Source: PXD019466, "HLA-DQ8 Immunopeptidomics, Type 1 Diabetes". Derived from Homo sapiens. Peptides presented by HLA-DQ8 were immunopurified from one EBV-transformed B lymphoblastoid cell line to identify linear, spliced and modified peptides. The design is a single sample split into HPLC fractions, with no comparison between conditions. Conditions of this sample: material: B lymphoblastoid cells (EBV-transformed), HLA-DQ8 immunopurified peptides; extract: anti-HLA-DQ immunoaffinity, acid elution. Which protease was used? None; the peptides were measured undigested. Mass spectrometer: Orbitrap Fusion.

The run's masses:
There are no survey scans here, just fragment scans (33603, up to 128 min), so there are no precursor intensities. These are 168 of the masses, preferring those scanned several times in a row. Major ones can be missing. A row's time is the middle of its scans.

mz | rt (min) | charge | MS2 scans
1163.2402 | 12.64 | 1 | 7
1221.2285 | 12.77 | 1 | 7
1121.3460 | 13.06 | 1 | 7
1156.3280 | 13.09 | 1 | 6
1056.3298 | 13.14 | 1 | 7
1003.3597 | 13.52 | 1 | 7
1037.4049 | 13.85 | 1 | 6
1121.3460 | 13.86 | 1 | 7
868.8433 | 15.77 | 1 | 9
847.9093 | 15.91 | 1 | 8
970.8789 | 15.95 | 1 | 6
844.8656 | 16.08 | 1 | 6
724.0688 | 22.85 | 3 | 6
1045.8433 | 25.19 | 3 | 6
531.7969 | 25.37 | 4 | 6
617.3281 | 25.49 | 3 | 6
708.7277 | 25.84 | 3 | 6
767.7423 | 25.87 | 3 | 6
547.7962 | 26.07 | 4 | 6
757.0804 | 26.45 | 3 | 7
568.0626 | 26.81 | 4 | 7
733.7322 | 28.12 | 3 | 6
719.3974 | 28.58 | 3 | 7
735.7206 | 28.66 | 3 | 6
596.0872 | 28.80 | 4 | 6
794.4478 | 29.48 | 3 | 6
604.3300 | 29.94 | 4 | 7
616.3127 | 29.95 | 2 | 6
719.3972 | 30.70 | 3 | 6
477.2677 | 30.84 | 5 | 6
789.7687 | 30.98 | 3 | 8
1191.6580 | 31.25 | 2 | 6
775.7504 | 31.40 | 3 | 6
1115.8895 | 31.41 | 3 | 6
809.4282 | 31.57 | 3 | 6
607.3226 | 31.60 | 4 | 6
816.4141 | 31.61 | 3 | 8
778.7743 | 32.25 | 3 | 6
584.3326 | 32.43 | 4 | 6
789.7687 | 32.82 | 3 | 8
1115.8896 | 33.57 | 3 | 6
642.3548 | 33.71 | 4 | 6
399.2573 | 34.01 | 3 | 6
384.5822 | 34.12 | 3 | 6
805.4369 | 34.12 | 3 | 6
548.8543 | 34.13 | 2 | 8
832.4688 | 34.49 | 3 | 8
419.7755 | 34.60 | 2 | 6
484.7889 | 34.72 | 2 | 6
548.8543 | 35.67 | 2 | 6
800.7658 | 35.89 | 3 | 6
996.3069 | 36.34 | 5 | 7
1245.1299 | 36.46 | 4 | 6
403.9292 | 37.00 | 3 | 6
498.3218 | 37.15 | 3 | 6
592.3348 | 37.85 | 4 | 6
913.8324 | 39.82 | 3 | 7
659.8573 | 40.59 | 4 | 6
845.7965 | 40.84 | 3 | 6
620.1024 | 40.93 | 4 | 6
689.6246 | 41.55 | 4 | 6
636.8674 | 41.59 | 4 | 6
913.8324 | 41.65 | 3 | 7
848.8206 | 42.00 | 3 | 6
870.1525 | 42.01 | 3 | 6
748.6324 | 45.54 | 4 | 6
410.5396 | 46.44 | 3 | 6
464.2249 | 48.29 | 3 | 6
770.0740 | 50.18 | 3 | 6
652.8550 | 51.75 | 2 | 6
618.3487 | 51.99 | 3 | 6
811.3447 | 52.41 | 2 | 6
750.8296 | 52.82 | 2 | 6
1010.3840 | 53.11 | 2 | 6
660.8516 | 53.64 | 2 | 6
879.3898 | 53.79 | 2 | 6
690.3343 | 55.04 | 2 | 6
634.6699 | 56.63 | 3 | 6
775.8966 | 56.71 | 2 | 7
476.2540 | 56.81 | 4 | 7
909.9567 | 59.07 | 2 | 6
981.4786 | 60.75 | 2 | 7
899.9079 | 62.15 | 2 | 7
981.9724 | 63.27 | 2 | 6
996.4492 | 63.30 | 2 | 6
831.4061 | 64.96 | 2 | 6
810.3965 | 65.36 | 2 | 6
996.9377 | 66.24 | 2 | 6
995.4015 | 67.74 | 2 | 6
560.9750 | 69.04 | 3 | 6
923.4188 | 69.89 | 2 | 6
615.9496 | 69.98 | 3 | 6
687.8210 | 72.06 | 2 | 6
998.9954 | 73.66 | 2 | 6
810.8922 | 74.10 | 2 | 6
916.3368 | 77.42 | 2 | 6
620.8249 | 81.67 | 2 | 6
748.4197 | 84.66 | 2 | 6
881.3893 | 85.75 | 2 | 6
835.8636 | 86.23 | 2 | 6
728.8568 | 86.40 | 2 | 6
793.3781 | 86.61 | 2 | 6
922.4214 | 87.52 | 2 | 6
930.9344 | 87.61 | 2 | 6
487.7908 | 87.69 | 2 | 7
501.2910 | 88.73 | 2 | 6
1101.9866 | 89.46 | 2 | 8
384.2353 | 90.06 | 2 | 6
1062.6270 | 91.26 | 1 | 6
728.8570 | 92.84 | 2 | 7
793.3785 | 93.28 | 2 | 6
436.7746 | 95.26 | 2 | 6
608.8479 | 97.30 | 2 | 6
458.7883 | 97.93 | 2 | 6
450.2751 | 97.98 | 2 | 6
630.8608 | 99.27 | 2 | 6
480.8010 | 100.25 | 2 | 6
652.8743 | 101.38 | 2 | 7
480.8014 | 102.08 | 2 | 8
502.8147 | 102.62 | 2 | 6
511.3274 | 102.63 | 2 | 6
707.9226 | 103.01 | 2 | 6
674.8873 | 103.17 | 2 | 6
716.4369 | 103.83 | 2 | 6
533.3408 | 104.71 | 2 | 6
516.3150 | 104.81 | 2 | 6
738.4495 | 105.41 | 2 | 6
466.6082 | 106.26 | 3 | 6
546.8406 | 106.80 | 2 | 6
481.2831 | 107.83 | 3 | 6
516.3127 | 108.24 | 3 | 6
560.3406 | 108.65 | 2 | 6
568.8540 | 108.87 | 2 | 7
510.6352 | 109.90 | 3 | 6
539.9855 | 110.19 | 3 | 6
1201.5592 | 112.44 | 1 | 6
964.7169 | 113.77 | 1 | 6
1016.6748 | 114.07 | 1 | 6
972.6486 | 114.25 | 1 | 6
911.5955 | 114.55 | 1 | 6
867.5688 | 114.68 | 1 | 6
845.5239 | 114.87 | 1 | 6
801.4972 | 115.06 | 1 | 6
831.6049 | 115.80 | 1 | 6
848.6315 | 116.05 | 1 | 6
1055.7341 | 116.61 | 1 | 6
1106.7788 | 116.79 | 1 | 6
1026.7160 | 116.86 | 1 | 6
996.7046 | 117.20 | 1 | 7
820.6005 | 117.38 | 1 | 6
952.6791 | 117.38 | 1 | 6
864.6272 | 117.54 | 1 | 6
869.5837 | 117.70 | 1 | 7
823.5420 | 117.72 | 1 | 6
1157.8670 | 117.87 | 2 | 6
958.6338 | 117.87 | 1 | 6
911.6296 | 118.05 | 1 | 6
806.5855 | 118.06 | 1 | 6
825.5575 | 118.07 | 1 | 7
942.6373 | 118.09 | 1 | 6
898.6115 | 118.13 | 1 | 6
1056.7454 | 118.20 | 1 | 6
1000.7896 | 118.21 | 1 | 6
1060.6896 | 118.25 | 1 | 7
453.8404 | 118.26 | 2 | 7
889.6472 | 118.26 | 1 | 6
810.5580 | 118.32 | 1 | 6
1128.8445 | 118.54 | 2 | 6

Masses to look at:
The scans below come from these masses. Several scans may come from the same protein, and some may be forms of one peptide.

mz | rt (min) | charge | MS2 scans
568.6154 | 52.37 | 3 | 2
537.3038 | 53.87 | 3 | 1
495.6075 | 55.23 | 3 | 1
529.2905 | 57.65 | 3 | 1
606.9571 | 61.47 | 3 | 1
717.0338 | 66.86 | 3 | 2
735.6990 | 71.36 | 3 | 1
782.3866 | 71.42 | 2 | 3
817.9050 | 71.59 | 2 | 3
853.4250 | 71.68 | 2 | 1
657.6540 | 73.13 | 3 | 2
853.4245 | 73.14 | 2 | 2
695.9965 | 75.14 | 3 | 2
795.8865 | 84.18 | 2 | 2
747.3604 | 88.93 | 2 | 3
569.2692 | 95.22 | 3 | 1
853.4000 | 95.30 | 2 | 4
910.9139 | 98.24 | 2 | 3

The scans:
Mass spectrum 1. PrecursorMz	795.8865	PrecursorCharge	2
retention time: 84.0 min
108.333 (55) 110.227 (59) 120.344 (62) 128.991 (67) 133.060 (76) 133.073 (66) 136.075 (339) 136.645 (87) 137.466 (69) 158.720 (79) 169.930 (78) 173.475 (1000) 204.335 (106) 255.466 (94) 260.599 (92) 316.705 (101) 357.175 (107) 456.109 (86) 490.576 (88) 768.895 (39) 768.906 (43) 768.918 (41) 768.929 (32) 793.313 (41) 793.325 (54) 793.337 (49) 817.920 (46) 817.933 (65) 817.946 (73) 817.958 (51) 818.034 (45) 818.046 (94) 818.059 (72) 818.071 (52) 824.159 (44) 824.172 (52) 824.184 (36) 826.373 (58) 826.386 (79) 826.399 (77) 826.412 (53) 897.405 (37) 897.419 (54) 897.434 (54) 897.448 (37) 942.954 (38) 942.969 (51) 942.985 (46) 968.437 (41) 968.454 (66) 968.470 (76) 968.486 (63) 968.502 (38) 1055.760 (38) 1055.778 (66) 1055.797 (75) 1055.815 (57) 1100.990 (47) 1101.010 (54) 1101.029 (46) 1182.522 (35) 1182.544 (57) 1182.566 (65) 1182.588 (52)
Identified fragments:
133.06	y1
826.40	b8
897.43	b9
968.47	b10
1182.57	b12
136.08	imm. Y
Putative peptide: PDTEQAALAAVDYIN
Estimated probability: 90%

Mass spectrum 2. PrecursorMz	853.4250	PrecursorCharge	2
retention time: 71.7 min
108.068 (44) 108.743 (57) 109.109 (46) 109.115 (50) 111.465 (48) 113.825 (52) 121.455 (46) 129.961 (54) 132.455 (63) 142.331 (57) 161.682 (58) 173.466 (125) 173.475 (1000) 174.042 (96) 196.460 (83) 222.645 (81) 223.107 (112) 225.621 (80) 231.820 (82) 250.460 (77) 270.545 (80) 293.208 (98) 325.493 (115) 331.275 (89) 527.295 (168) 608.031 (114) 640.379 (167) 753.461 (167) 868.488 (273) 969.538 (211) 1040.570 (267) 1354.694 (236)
Identified fragments:
223.11	y2
527.30	b5
640.38	b6
753.46	b7
868.49	b8
969.54	b9
1040.57	b10
1354.69	b13
Putative peptide: AARLDILDTAGQEEFG
Estimated probability: 99%

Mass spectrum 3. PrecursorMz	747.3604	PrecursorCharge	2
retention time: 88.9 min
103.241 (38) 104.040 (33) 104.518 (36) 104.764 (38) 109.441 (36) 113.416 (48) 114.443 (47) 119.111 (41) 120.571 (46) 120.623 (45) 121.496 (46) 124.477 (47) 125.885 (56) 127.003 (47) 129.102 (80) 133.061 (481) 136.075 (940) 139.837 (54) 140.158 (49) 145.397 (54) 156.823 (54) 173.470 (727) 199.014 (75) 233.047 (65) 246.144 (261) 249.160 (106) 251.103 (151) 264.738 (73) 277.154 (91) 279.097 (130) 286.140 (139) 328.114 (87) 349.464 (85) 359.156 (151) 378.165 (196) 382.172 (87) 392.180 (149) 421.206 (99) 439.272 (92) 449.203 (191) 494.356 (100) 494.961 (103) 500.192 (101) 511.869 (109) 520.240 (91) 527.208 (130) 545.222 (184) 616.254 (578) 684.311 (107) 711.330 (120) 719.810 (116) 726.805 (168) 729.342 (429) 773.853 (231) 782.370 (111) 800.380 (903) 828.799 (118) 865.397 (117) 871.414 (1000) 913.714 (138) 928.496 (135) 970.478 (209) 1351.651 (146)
Compared with scan 1, the neutral mass is about 97.05 Da lighter. The peaks in common include that scan's y1. Moved by the same mass: scan 1's b8 to 729.34 (b7 here), b9 to 800.38 (b8 here), b10 to 871.41 (b9 here).
Identified fragments:
133.06	y1
246.14	y2
545.22	b5
616.25	b6
729.34	b7
800.38	b8
871.41	b9
970.48	b10
392.18	y3-NH3
328.11	b3-H2O
527.21	b5-H2O
711.33	b7-H2O
782.37	b8-H2O
249.16	int. YI-CO
251.10	int. DY-CO
277.15	int. YI
279.10	int. DY
286.14	int. AVD
359.16	int. TEQ
378.17	int. VDY
449.20	int. AVDY
136.08	imm. Y
Putative peptide: DTEQAALAAVDYIN
Estimated probability: 99%

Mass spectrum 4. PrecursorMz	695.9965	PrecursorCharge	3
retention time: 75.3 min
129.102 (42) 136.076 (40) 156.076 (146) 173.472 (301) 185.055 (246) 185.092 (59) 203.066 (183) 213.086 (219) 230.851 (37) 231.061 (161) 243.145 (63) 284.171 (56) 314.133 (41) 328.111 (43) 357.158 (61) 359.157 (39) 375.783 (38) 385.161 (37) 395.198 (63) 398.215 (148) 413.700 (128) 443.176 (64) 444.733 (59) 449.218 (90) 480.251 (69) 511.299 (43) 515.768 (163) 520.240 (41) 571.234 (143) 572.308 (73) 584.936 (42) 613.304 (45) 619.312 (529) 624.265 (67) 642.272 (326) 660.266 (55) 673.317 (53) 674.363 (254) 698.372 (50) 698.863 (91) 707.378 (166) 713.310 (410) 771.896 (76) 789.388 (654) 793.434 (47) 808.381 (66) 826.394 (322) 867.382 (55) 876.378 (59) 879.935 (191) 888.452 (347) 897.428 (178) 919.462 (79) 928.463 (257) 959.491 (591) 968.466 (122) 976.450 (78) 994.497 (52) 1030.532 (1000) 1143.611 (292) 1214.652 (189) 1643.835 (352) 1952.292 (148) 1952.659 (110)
Identified fragments:
156.08	y1
284.17	y2
398.22	y3
511.30	y4
674.36	y5
789.39	y6
395.20	y6++
888.45	y7
444.73	y7++
959.49	y8
480.25	y8++
1030.53	y9
515.77	y9++
1143.61	y10
572.31	y10++
1214.65	y11
707.38	y13++
771.90	y14++
1643.84	y15
879.94	y16++
928.46	y17++
619.31	y17+++
231.06	b2
328.11	b3
698.37	y13-H2O++
698.86	y13-NH3++
919.46	y17-H2O++
203.07	a2
185.09	int. DP-CO
213.09	int. DP
243.15	int. NK
314.13	int. PDT
359.16	int. TEQ
443.18	int. PDTE
571.23	int. PDTEQ
642.27	int. PDTEQA
136.08	imm. Y
Putative peptide: DDPDTEQAALAAVDYINKH
Estimated probability: 99%

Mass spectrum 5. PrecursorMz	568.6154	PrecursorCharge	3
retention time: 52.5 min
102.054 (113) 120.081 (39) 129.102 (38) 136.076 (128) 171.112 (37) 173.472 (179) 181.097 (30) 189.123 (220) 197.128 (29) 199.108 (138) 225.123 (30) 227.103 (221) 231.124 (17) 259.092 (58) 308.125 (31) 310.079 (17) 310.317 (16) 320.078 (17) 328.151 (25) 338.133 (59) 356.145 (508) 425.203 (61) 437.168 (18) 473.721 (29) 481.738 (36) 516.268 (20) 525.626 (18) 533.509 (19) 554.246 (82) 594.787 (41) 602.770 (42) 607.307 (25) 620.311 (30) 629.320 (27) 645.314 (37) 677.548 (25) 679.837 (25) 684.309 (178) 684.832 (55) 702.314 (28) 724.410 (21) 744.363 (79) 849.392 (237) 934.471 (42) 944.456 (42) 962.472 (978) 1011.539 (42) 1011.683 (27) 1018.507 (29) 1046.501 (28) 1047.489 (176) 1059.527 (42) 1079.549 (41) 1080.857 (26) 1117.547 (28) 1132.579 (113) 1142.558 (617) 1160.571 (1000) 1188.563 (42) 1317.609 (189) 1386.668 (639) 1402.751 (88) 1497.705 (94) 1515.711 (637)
Identified fragments:
189.12	y2
645.31	y6
308.13	b3
437.17	b4
702.31	b6
849.39	b7
425.20	b7++
962.47	b8
481.74	b8++
1059.53	b9
1160.57	b10
629.32	b11++
1386.67	b12
1515.71	b13
171.11	y2-H2O
684.31	b6-H2O
944.46	b8-H2O
1142.56	b10-H2O
620.31	b11-H2O++
684.83	b12-H2O++
1497.71	b13-H2O
1132.58	a10
181.10	int. PT-H2O
199.11	int. PT
227.10	int. PE
259.09	int. EE
328.15	int. TPE
338.13	int. PEE-H2O
356.15	int. PEE
554.25	int. PTPEE
102.05	imm. E
120.08	imm. F
136.08	imm. Y
Putative peptide: SGYEKHFLPTPEELG
Estimated probability: 99%

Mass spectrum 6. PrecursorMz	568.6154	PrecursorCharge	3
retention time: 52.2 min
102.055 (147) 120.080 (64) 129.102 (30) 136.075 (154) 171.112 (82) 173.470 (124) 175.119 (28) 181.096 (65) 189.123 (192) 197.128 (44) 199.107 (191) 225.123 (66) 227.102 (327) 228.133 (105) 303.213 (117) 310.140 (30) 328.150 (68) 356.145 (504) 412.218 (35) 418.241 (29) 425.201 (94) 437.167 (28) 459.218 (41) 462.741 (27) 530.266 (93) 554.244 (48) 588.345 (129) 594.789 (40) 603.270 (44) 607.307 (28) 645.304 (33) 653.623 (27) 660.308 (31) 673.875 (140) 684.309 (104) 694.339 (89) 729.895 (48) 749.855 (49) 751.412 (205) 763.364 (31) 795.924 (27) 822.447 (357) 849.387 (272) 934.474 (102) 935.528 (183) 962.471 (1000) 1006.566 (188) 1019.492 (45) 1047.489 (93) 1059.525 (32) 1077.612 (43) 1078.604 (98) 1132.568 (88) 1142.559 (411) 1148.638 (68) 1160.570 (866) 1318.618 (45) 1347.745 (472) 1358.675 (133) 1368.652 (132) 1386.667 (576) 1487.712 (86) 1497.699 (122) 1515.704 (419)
The same precursor as scan 5 and at about the same time. Shared peaks include scan 5's b7++, b8, b9, b10, b12, b13, y2 and y6.
Identified fragments:
189.12	y2
645.30	y6
437.17	b4
849.39	b7
425.20	b7++
962.47	b8
1059.53	b9
530.27	b9++
1160.57	b10
1386.67	b12
1515.70	b13
171.11	y2-H2O
684.31	b6-H2O
1142.56	b10-H2O
1368.65	b12-H2O
1497.70	b13-H2O
934.47	a8
1358.68	a12
1487.71	a13
181.10	int. PT-H2O
199.11	int. PT
227.10	int. PE
310.14	int. TPE-H2O
328.15	int. TPE
356.15	int. PEE
554.24	int. PTPEE
102.06	imm. E
120.08	imm. F
136.08	imm. Y
Putative peptide: SGYEKHFLPTPEELG
Estimated probability: 99%

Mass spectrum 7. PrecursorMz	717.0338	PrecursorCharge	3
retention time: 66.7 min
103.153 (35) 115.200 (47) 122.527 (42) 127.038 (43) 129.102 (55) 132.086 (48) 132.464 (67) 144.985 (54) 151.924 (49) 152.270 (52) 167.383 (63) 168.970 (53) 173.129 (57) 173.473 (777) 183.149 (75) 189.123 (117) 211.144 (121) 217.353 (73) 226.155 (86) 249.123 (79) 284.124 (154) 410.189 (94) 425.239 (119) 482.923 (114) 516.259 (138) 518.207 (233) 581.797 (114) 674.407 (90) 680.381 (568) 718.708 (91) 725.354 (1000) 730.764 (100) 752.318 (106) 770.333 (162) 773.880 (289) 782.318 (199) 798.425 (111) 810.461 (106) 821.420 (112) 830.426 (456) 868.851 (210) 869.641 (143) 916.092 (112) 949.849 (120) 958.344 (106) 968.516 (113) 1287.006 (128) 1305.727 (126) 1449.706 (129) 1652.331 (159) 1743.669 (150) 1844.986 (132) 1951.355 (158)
Identified fragments:
189.12	y2
680.38	b6
581.80	b10++
1449.71	b13
725.35	b13++
773.88	b14++
830.43	b15++
821.42	b15-H2O++
425.24	int. DPLV
Putative peptide: M(ox)PKPPLPQEQATDPLVDSLG
Estimated probability: 90%

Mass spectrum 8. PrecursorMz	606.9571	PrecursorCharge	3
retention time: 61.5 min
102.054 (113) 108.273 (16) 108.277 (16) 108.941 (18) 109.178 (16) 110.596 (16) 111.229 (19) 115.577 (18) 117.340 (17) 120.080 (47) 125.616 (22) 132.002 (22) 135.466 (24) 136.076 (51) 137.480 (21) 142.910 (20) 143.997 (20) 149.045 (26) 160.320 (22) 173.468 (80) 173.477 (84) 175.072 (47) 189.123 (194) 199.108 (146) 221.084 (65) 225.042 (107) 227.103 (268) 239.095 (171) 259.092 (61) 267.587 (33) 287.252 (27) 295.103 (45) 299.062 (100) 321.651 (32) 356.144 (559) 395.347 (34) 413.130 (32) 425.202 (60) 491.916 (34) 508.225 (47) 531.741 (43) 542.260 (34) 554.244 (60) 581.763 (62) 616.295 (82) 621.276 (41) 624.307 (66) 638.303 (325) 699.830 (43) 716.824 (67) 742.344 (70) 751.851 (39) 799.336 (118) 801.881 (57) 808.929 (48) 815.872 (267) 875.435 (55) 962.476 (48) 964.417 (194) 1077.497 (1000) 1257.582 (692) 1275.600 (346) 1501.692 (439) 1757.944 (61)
Compared with scan 5, the neutral mass is about 115.03 Da heavier. Shared peaks include that scan's y2. Shifted by that mass: that scan's b7 to 964.42 (b8 here), b8 to 1077.50 (b9 here), b10 to 1275.60 (b11 here), b12 to 1501.69 (b13 here).
Identified fragments:
189.12	y2
964.42	b8
1077.50	b9
1275.60	b11
638.30	b11++
1501.69	b13
815.87	b14++
799.34	b7-H2O
1257.58	b11-H2O
742.34	b13-H2O++
175.07	a2
199.11	int. PT
227.10	int. PE
259.09	int. EE
356.14	int. PEE
425.20	int. PTPE
554.24	int. PTPEE
102.05	imm. E
120.08	imm. F
136.08	imm. Y
Putative peptide: DSGYEKHFLPTPEELG
Estimated probability: 90%

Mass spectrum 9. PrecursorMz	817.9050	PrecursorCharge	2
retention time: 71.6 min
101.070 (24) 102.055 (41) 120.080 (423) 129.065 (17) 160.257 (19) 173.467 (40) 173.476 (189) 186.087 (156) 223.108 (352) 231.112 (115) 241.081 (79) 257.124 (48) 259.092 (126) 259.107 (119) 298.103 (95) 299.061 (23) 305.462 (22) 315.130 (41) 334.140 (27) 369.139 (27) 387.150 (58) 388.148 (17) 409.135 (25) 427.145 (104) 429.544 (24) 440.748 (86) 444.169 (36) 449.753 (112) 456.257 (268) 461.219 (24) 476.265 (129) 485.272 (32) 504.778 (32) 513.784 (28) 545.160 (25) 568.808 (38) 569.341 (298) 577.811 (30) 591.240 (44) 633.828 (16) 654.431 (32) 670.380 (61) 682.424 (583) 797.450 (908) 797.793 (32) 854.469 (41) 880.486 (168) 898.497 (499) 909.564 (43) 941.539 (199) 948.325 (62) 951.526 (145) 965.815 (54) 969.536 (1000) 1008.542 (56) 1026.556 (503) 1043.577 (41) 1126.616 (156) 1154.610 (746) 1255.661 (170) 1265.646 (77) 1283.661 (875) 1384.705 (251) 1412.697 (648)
Against scan 2, this peptide measures about 71.04 Da lighter. Shared peaks include scan 2's y2. Shifted by that mass: that scan's b5 to 456.26 (b4 here), b6 to 569.34 (b5 here), b7 to 682.42 (b6 here), b8 to 797.45 (b7 here), b9 to 898.50 (b8 here).
Identified fragments:
223.11	y2
456.26	b4
569.34	b5
682.42	b6
797.45	b7
898.50	b8
449.75	b8++
969.54	b9
485.27	b9++
1026.56	b10
513.78	b10++
1154.61	b11
577.81	b11++
1283.66	b12
1412.70	b13
334.14	y3-H2O
591.24	y5-H2O
880.49	b8-H2O
440.75	b8-H2O++
951.53	b9-H2O
476.27	b9-H2O++
1008.54	b10-H2O
504.78	b10-H2O++
568.81	b11-H2O++
1265.65	b12-H2O
654.43	a6
941.54	a9
1126.62	a11
1255.66	a12
1384.71	a13
129.07	int. AG
186.09	int. GQ
241.08	int. EE-H2O
257.12	int. AGQ
259.09	int. EE
315.13	int. GQE
369.14	int. QEE-H2O
387.15	int. QEE
444.17	int. GQEE
101.07	imm. Q
102.06	imm. E
120.08	imm. F
Putative peptide: ARLDILDTAGQEEFG
Estimated probability: 99%

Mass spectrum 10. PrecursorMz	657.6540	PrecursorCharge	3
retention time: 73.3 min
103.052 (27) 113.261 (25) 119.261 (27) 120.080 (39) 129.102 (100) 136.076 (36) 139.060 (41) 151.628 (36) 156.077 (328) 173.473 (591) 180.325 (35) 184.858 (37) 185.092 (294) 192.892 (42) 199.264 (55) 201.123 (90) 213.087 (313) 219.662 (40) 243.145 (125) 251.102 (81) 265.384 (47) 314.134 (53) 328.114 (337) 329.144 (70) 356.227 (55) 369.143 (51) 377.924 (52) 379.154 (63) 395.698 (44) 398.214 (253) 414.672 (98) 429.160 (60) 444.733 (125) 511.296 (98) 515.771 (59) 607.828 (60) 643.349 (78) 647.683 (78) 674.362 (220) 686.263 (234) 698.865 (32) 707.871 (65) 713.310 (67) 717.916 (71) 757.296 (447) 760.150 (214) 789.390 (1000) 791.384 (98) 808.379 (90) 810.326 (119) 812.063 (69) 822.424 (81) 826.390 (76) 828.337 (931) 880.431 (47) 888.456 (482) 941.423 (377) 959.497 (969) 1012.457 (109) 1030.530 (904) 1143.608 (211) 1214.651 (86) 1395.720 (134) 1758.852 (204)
Compared with scan 4, this peptide measures about 115.03 Da lighter. Shared peaks include that scan's y6, y7, y7++, y8, y9, y9++, y10 and y11. Shifted by that mass, divided by the ion's charge: that scan's b3 to 213.09 (b2 here), y16++ to 822.42 (y15++ here).
Identified fragments:
156.08	y1
398.21	y3
511.30	y4
674.36	y5
789.39	y6
888.46	y7
444.73	y7++
959.50	y8
1030.53	y9
515.77	y9++
1143.61	y10
1214.65	y11
607.83	y11++
643.35	y12++
822.42	y15++
1758.85	y16
213.09	b2
328.11	b3
429.16	b4
686.26	b6
757.30	b7
828.34	b8
941.42	b9
1012.46	b10
698.87	y13-NH3++
810.33	b8-H2O
185.09	a2
243.15	int. NK
314.13	int. PDT
329.14	int. EQA
356.23	int. INK
136.08	imm. Y
Putative peptide: DPDTEQAALAAVDYINKH
Estimated probability: 90%
Next best: PDDTEQAALAAVDYINKH [10%]
The peaks leave doubt about the order of one residue pair.

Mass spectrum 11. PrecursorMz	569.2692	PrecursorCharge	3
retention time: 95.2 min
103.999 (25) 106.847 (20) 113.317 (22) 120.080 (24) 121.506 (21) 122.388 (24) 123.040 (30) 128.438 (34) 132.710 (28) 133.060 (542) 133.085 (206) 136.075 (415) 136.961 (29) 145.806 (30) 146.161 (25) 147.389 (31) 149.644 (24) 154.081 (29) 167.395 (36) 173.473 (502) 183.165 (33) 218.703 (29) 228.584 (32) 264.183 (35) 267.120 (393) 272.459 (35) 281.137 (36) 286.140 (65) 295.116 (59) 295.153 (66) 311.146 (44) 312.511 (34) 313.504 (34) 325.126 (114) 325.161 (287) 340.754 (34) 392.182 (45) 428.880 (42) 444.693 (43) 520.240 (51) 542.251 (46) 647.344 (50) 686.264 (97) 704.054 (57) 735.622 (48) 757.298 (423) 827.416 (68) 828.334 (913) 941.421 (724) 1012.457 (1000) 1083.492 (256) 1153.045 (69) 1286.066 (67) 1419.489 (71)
Against scan 1, the neutral mass is about 115.03 Da heavier. The peaks in common include that scan's y1. Moved by the same mass: that scan's b8 to 941.42 (b9 here), b9 to 1012.46 (b10 here), b10 to 1083.49 (b11 here).
Identified fragments:
133.06	y1
686.26	b6
757.30	b7
828.33	b8
941.42	b9
1012.46	b10
1083.49	b11
392.18	y3-NH3
286.14	int. AVD
136.08	imm. Y
Putative peptide: DPDTEQAALAAVDYIN
Estimated probability: 90%

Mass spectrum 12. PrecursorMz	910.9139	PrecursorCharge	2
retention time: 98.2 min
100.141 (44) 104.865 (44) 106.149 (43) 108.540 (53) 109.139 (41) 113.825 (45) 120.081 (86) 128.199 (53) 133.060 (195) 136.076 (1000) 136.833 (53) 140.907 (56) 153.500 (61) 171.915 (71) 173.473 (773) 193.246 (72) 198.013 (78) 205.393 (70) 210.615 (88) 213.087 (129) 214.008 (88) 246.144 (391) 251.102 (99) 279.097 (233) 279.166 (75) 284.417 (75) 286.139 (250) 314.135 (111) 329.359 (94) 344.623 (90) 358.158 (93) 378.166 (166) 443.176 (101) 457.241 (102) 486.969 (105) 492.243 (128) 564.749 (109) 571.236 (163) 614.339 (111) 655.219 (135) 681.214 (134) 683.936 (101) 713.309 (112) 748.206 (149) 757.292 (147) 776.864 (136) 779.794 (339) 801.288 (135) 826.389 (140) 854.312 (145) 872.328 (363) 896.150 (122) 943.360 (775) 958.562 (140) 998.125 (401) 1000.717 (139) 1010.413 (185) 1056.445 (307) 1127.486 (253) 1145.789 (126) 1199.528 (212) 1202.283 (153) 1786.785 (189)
Relative to scan 11, this peptide measures about 115.03 Da heavier. Shared peaks include that scan's y1. Shifted by that mass: that scan's b6 to 801.29 (b7 here), b7 to 872.33 (b8 here), b8 to 943.36 (b9 here), b9 to 1056.45 (b10 here), b10 to 1127.49 (b11 here).
Identified fragments:
133.06	y1
246.14	y2
801.29	b7
872.33	b8
943.36	b9
1056.45	b10
1127.49	b11
655.22	b6-H2O
854.31	b8-H2O
286.14	int. AVD
314.14	int. PDT
378.17	int. VDY
443.18	int. PDTE
571.24	int. PDTEQ
136.08	imm. Y
Putative peptide: DDPDTEQAALAAVDYIN
Estimated probability: 90%

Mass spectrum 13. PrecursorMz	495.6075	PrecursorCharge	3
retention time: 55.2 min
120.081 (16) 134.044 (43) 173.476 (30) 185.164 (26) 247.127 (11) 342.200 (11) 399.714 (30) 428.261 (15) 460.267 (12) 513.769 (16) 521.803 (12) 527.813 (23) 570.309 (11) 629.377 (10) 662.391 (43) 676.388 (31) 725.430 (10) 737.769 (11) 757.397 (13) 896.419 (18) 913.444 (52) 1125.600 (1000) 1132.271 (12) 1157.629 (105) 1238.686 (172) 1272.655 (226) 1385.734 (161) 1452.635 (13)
Identified fragments:
134.04	y1
247.13	y2
521.80	y9++
1157.63	y10
1272.66	y11
1385.73	y12
1125.60	b10
1238.69	b11
676.39	b12++
342.20	y3-H2O
570.31	y5-H2O
185.16	a2
Putative peptide: VIDDRAARLDILD
Estimated probability: 99%

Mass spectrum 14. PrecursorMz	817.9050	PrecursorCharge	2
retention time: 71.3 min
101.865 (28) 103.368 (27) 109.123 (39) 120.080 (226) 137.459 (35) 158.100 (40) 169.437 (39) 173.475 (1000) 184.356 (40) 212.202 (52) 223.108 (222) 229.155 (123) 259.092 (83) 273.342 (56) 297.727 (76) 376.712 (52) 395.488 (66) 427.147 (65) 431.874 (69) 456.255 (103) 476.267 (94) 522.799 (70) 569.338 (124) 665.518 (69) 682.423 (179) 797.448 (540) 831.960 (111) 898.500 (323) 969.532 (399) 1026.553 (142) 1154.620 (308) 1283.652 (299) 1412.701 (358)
Same precursor as scan 9 and at about the same time. The peaks in common include scan 9's b7, b8, b9, b10, b11, b12, b13 and y2.
Identified fragments:
223.11	y2
456.26	b4
569.34	b5
682.42	b6
797.45	b7
898.50	b8
969.53	b9
1026.55	b10
1154.62	b11
1283.65	b12
1412.70	b13
476.27	b9-H2O++
259.09	int. EE
120.08	imm. F
Putative peptide: ARLDILDTAGQEEFG
Estimated probability: 99%

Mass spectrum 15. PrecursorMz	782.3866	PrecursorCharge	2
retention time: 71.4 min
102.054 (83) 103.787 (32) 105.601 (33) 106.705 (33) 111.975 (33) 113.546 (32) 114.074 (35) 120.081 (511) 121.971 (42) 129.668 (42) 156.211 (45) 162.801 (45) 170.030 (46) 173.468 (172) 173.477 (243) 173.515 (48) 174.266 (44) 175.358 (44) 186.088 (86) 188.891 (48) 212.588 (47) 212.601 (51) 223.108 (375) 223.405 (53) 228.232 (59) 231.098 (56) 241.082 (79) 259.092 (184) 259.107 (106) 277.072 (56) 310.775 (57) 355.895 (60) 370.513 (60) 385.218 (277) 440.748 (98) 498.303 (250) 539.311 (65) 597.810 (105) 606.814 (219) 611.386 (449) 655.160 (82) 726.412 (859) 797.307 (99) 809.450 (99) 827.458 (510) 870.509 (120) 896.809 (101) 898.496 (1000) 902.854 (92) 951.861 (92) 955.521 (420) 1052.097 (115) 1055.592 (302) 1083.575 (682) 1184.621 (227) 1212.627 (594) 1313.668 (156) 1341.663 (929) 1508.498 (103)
Compared with scan 9, the neutral mass is about 71.04 Da lighter. Shared peaks include scan 9's y2. Moved by the same mass: that scan's b4 to 385.22 (b3 here), b5 to 498.30 (b4 here), b6 to 611.39 (b5 here), b7 to 726.41 (b6 here), b8 to 827.46 (b7 here).
Identified fragments:
223.11	y2
385.22	b3
498.30	b4
611.39	b5
726.41	b6
827.46	b7
898.50	b8
955.52	b9
1083.58	b10
1212.63	b11
606.81	b11++
1341.66	b12
809.45	b7-H2O
440.75	b8-H2O++
597.81	b11-H2O++
870.51	a8
1184.62	a11
1313.67	a12
186.09	int. GQ
231.10	int. EE-CO
241.08	int. EE-H2O
259.09	int. EE
102.05	imm. E
120.08	imm. F
Putative peptide: RLDILDTAGQEEFG
Estimated probability: 99%

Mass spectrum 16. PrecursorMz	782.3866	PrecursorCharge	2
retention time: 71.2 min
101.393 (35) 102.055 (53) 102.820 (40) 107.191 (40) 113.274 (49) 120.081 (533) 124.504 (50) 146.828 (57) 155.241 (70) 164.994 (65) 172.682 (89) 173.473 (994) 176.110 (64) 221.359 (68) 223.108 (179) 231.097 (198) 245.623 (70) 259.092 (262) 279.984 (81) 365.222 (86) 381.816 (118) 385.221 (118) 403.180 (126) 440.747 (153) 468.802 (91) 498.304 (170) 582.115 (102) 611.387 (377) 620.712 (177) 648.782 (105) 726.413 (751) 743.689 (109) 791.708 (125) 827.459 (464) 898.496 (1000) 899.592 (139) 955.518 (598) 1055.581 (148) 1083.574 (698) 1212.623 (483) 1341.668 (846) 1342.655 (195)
The same precursor as scan 15 and at about the same time. Shared peaks include that scan's b6, b7, b8, b9, b10, b11, b12 and y2.
Identified fragments:
223.11	y2
385.22	b3
498.30	b4
611.39	b5
726.41	b6
827.46	b7
898.50	b8
955.52	b9
1083.57	b10
1212.62	b11
1341.67	b12
440.75	b8-H2O++
1055.58	a10
231.10	int. EE-CO
259.09	int. EE
102.06	imm. E
120.08	imm. F
Putative peptide: RLDILDTAGQEEFG
Estimated probability: 99%

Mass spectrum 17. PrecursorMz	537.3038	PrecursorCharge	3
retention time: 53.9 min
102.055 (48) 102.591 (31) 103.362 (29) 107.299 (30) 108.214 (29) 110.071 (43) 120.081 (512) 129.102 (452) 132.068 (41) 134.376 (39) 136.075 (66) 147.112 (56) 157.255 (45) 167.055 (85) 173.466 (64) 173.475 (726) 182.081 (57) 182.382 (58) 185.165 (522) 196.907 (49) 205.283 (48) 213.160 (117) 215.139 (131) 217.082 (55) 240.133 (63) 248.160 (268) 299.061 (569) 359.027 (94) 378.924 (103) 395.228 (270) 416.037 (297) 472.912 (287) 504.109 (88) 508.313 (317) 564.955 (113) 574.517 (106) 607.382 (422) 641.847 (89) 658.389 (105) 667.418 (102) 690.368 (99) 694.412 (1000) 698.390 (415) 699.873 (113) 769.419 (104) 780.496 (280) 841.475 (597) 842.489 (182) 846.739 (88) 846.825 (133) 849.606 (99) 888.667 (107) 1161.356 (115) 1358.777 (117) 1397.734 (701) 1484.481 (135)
Identified fragments:
147.11	y1
248.16	y2
395.23	y3
508.31	y4
607.38	y5
694.41	y6
841.48	y7
1397.73	y12
213.16	b2
769.42	b7
129.10	y1-H2O
690.37	y12-H2O++
185.17	a2
120.08	imm. F
Putative peptide: VLKQDGQFSVLFTK
Estimated probability: 99%

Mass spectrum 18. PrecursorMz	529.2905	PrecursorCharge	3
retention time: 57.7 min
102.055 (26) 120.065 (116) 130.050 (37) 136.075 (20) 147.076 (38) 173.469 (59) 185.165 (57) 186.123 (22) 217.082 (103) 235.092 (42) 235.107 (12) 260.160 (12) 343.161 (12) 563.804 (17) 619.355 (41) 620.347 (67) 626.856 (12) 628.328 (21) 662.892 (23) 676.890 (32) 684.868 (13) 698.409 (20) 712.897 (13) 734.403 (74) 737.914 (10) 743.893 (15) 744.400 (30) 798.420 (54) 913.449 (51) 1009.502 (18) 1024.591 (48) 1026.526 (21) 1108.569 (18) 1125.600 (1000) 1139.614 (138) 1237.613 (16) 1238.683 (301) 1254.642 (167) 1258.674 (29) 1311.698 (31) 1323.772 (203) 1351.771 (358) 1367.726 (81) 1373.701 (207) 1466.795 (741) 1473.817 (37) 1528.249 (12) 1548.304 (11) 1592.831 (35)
Against scan 13, this peptide measures about 101.05 Da heavier. The peaks in common include scan 13's b10 and b11. Moved by the same mass: that scan's y1 to 235.09 (y2 here), y10 to 1258.67 (y11 here), y11 to 1373.70 (y12 here).
Identified fragments:
120.07	y1
235.09	y2
1258.67	y11
1373.70	y12
743.89	y13++
1125.60	b10
1238.68	b11
1351.77	b12
1466.80	b13
102.06	y1-H2O
217.08	y2-H2O
1108.57	b10-NH3
185.17	a2
1323.77	a12
Putative peptide: VIDDRAARLDILDT
Estimated probability: 99%

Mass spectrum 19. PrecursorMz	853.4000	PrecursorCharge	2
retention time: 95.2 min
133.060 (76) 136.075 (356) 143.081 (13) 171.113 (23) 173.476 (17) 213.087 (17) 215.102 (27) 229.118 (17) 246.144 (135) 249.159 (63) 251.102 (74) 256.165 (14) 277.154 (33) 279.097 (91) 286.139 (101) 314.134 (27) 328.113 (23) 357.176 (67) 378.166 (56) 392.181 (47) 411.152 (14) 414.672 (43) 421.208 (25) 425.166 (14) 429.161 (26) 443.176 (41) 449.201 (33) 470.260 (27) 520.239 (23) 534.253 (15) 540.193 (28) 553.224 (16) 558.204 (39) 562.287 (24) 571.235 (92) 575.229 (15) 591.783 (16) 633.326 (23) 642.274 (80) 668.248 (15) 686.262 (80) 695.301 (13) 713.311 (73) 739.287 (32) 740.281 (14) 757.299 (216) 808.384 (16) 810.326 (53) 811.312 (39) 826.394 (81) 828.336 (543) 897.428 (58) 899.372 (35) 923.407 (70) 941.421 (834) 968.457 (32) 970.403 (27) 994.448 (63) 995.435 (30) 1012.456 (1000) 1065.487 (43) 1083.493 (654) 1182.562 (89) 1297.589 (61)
The same neutral mass as scan 11, at another charge and at about the same time. Shared peaks include scan 11's b6, b7, b8, b9, b10, b11 and y1.
Identified fragments:
133.06	y1
246.14	y2
213.09	b2
328.11	b3
429.16	b4
558.20	b5
686.26	b6
757.30	b7
828.34	b8
941.42	b9
1012.46	b10
1083.49	b11
1182.56	b12
1297.59	b13
229.12	y2-NH3
392.18	y3-NH3
411.15	b4-H2O
540.19	b5-H2O
668.25	b6-H2O
739.29	b7-H2O
810.33	b8-H2O
811.31	b8-NH3
923.41	b9-H2O
994.45	b10-H2O
995.44	b10-NH3
1065.49	b11-H2O
143.08	int. AA
171.11	int. AV
215.10	int. VD
249.16	int. YI-CO
251.10	int. DY-CO
256.17	int. AAL
277.15	int. YI
279.10	int. DY
286.14	int. AVD
314.13	int. PDT
357.18	int. AAVD
378.17	int. VDY
443.18	int. PDTE
449.20	int. AVDY
571.24	int. PDTEQ
642.27	int. PDTEQA
136.08	imm. Y
Putative peptide: DPDTEQAALAAVDYIN
Estimated probability: 99%

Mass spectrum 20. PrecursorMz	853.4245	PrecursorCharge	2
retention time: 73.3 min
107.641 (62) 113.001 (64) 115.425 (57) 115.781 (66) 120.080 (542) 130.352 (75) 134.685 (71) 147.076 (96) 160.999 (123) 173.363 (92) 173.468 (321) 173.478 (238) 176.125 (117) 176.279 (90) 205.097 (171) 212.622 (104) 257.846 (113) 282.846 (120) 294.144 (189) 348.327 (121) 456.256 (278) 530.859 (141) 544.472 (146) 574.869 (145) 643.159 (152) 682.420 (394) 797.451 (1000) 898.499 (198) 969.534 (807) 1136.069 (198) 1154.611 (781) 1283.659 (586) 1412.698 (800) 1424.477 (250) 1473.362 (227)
Against scan 9, this peptide measures about 71.04 Da heavier. Recurring here: that scan's b4, b6, b7, b8, b9, b11, b12 and b13. Moved by the same mass: that scan's y2 to 294.14 (y3 here).
Identified fragments:
147.08	y2
294.14	y3
456.26	b4
682.42	b6
797.45	b7
898.50	b8
969.53	b9
1154.61	b11
1283.66	b12
1412.70	b13
205.10	int. FG
120.08	imm. F
Putative peptide: ARLDILDTAGQEEFGA
Estimated probability: 99%

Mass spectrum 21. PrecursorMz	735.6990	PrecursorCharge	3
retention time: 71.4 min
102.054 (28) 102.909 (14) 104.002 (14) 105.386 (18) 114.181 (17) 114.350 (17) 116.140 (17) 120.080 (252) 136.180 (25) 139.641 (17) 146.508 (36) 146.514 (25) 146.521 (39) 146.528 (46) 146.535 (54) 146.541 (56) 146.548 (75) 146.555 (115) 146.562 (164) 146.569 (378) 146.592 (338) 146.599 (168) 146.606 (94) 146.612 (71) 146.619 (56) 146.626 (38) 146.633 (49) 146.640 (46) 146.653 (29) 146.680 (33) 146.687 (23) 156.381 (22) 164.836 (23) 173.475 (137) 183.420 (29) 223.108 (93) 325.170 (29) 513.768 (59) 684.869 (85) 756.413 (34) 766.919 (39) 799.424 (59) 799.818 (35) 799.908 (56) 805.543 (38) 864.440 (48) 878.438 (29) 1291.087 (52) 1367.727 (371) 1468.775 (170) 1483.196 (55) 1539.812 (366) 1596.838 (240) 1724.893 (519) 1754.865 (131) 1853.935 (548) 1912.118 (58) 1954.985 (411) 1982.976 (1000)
Compared with scan 2, this peptide measures about 499.24 Da heavier. Recurring here: that scan's y2. Moved by the same mass: scan 2's b8 to 1367.73 (b12 here), b9 to 1468.78 (b13 here), b10 to 1539.81 (b14 here), b13 to 1853.94 (b17 here).
Identified fragments:
223.11	y2
513.77	b9++
1367.73	b12
1468.78	b13
1539.81	b14
1596.84	b15
1724.89	b16
1853.94	b17
1982.98	b18
1954.99	a18
102.05	imm. E
120.08	imm. F
Putative peptide: IDDRAARLDILDTAGQEEFG
Estimated probability: 90%

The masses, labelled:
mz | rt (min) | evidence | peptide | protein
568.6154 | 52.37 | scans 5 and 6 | SGYEKHFLPTPEELG | IL27RA
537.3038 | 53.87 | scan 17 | VLKQDGQFSVLFTK | AHSG of Bos taurus, a contaminant
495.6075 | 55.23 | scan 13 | VIDDRAARLDILD | RRAS2
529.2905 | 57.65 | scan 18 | VIDDRAARLDILDT | RRAS2
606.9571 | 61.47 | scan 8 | DSGYEKHFLPTPEELG | IL27RA
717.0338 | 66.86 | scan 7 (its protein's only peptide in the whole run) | M(ox)PKPPLPQEQATDPLVDSLG | IL4R (rests on one peptide)
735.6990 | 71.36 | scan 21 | IDDRAARLDILDTAGQEEFG | RRAS2
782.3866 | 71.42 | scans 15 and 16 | RLDILDTAGQEEFG | RRAS2 (or a close relative)
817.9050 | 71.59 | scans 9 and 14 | ARLDILDTAGQEEFG | RRAS2 (or a close relative)
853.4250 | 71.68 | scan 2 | AARLDILDTAGQEEFG | RRAS2
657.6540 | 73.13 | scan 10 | DPDTEQAALAAVDYINKH | AHSG of Bos taurus, a contaminant
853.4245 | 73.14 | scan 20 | ARLDILDTAGQEEFGA | RRAS2 (or a close relative)
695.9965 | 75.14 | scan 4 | DDPDTEQAALAAVDYINKH | AHSG of Bos taurus, a contaminant
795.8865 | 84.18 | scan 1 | PDTEQAALAAVDYIN | AHSG of Bos taurus, a contaminant
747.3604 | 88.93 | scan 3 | DTEQAALAAVDYIN | AHSG of Bos taurus, a contaminant
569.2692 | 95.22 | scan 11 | DPDTEQAALAAVDYIN | AHSG of Bos taurus, a contaminant
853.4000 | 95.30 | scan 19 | DPDTEQAALAAVDYIN | AHSG of Bos taurus, a contaminant
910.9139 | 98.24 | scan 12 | DDPDTEQAALAAVDYIN | AHSG of Bos taurus, a contaminant

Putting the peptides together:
- Scans 1, 3, 4, 10, 11, 12, 17 and 19: 7 peptides of Alpha-2-HS-glycoprotein (AHSG, P12763, Bos taurus), a common contaminant. These scans cover residues 33-51 and 118-131 of its 359 residues.
- Scans 2, 9, 13, 14, 15, 16, 18, 20 and 21: 7 peptides of Ras-related protein R-Ras2 (RRAS2, P62070). These scans cover residues 56-77 of its 204 residues. 3 of the peptides could also come from a close relative.
- Scans 5, 6 and 8: 2 peptides of Interleukin-27 receptor subunit alpha (IL27RA, Q6UWB1). These scans cover residues 610-625 of its 636 residues.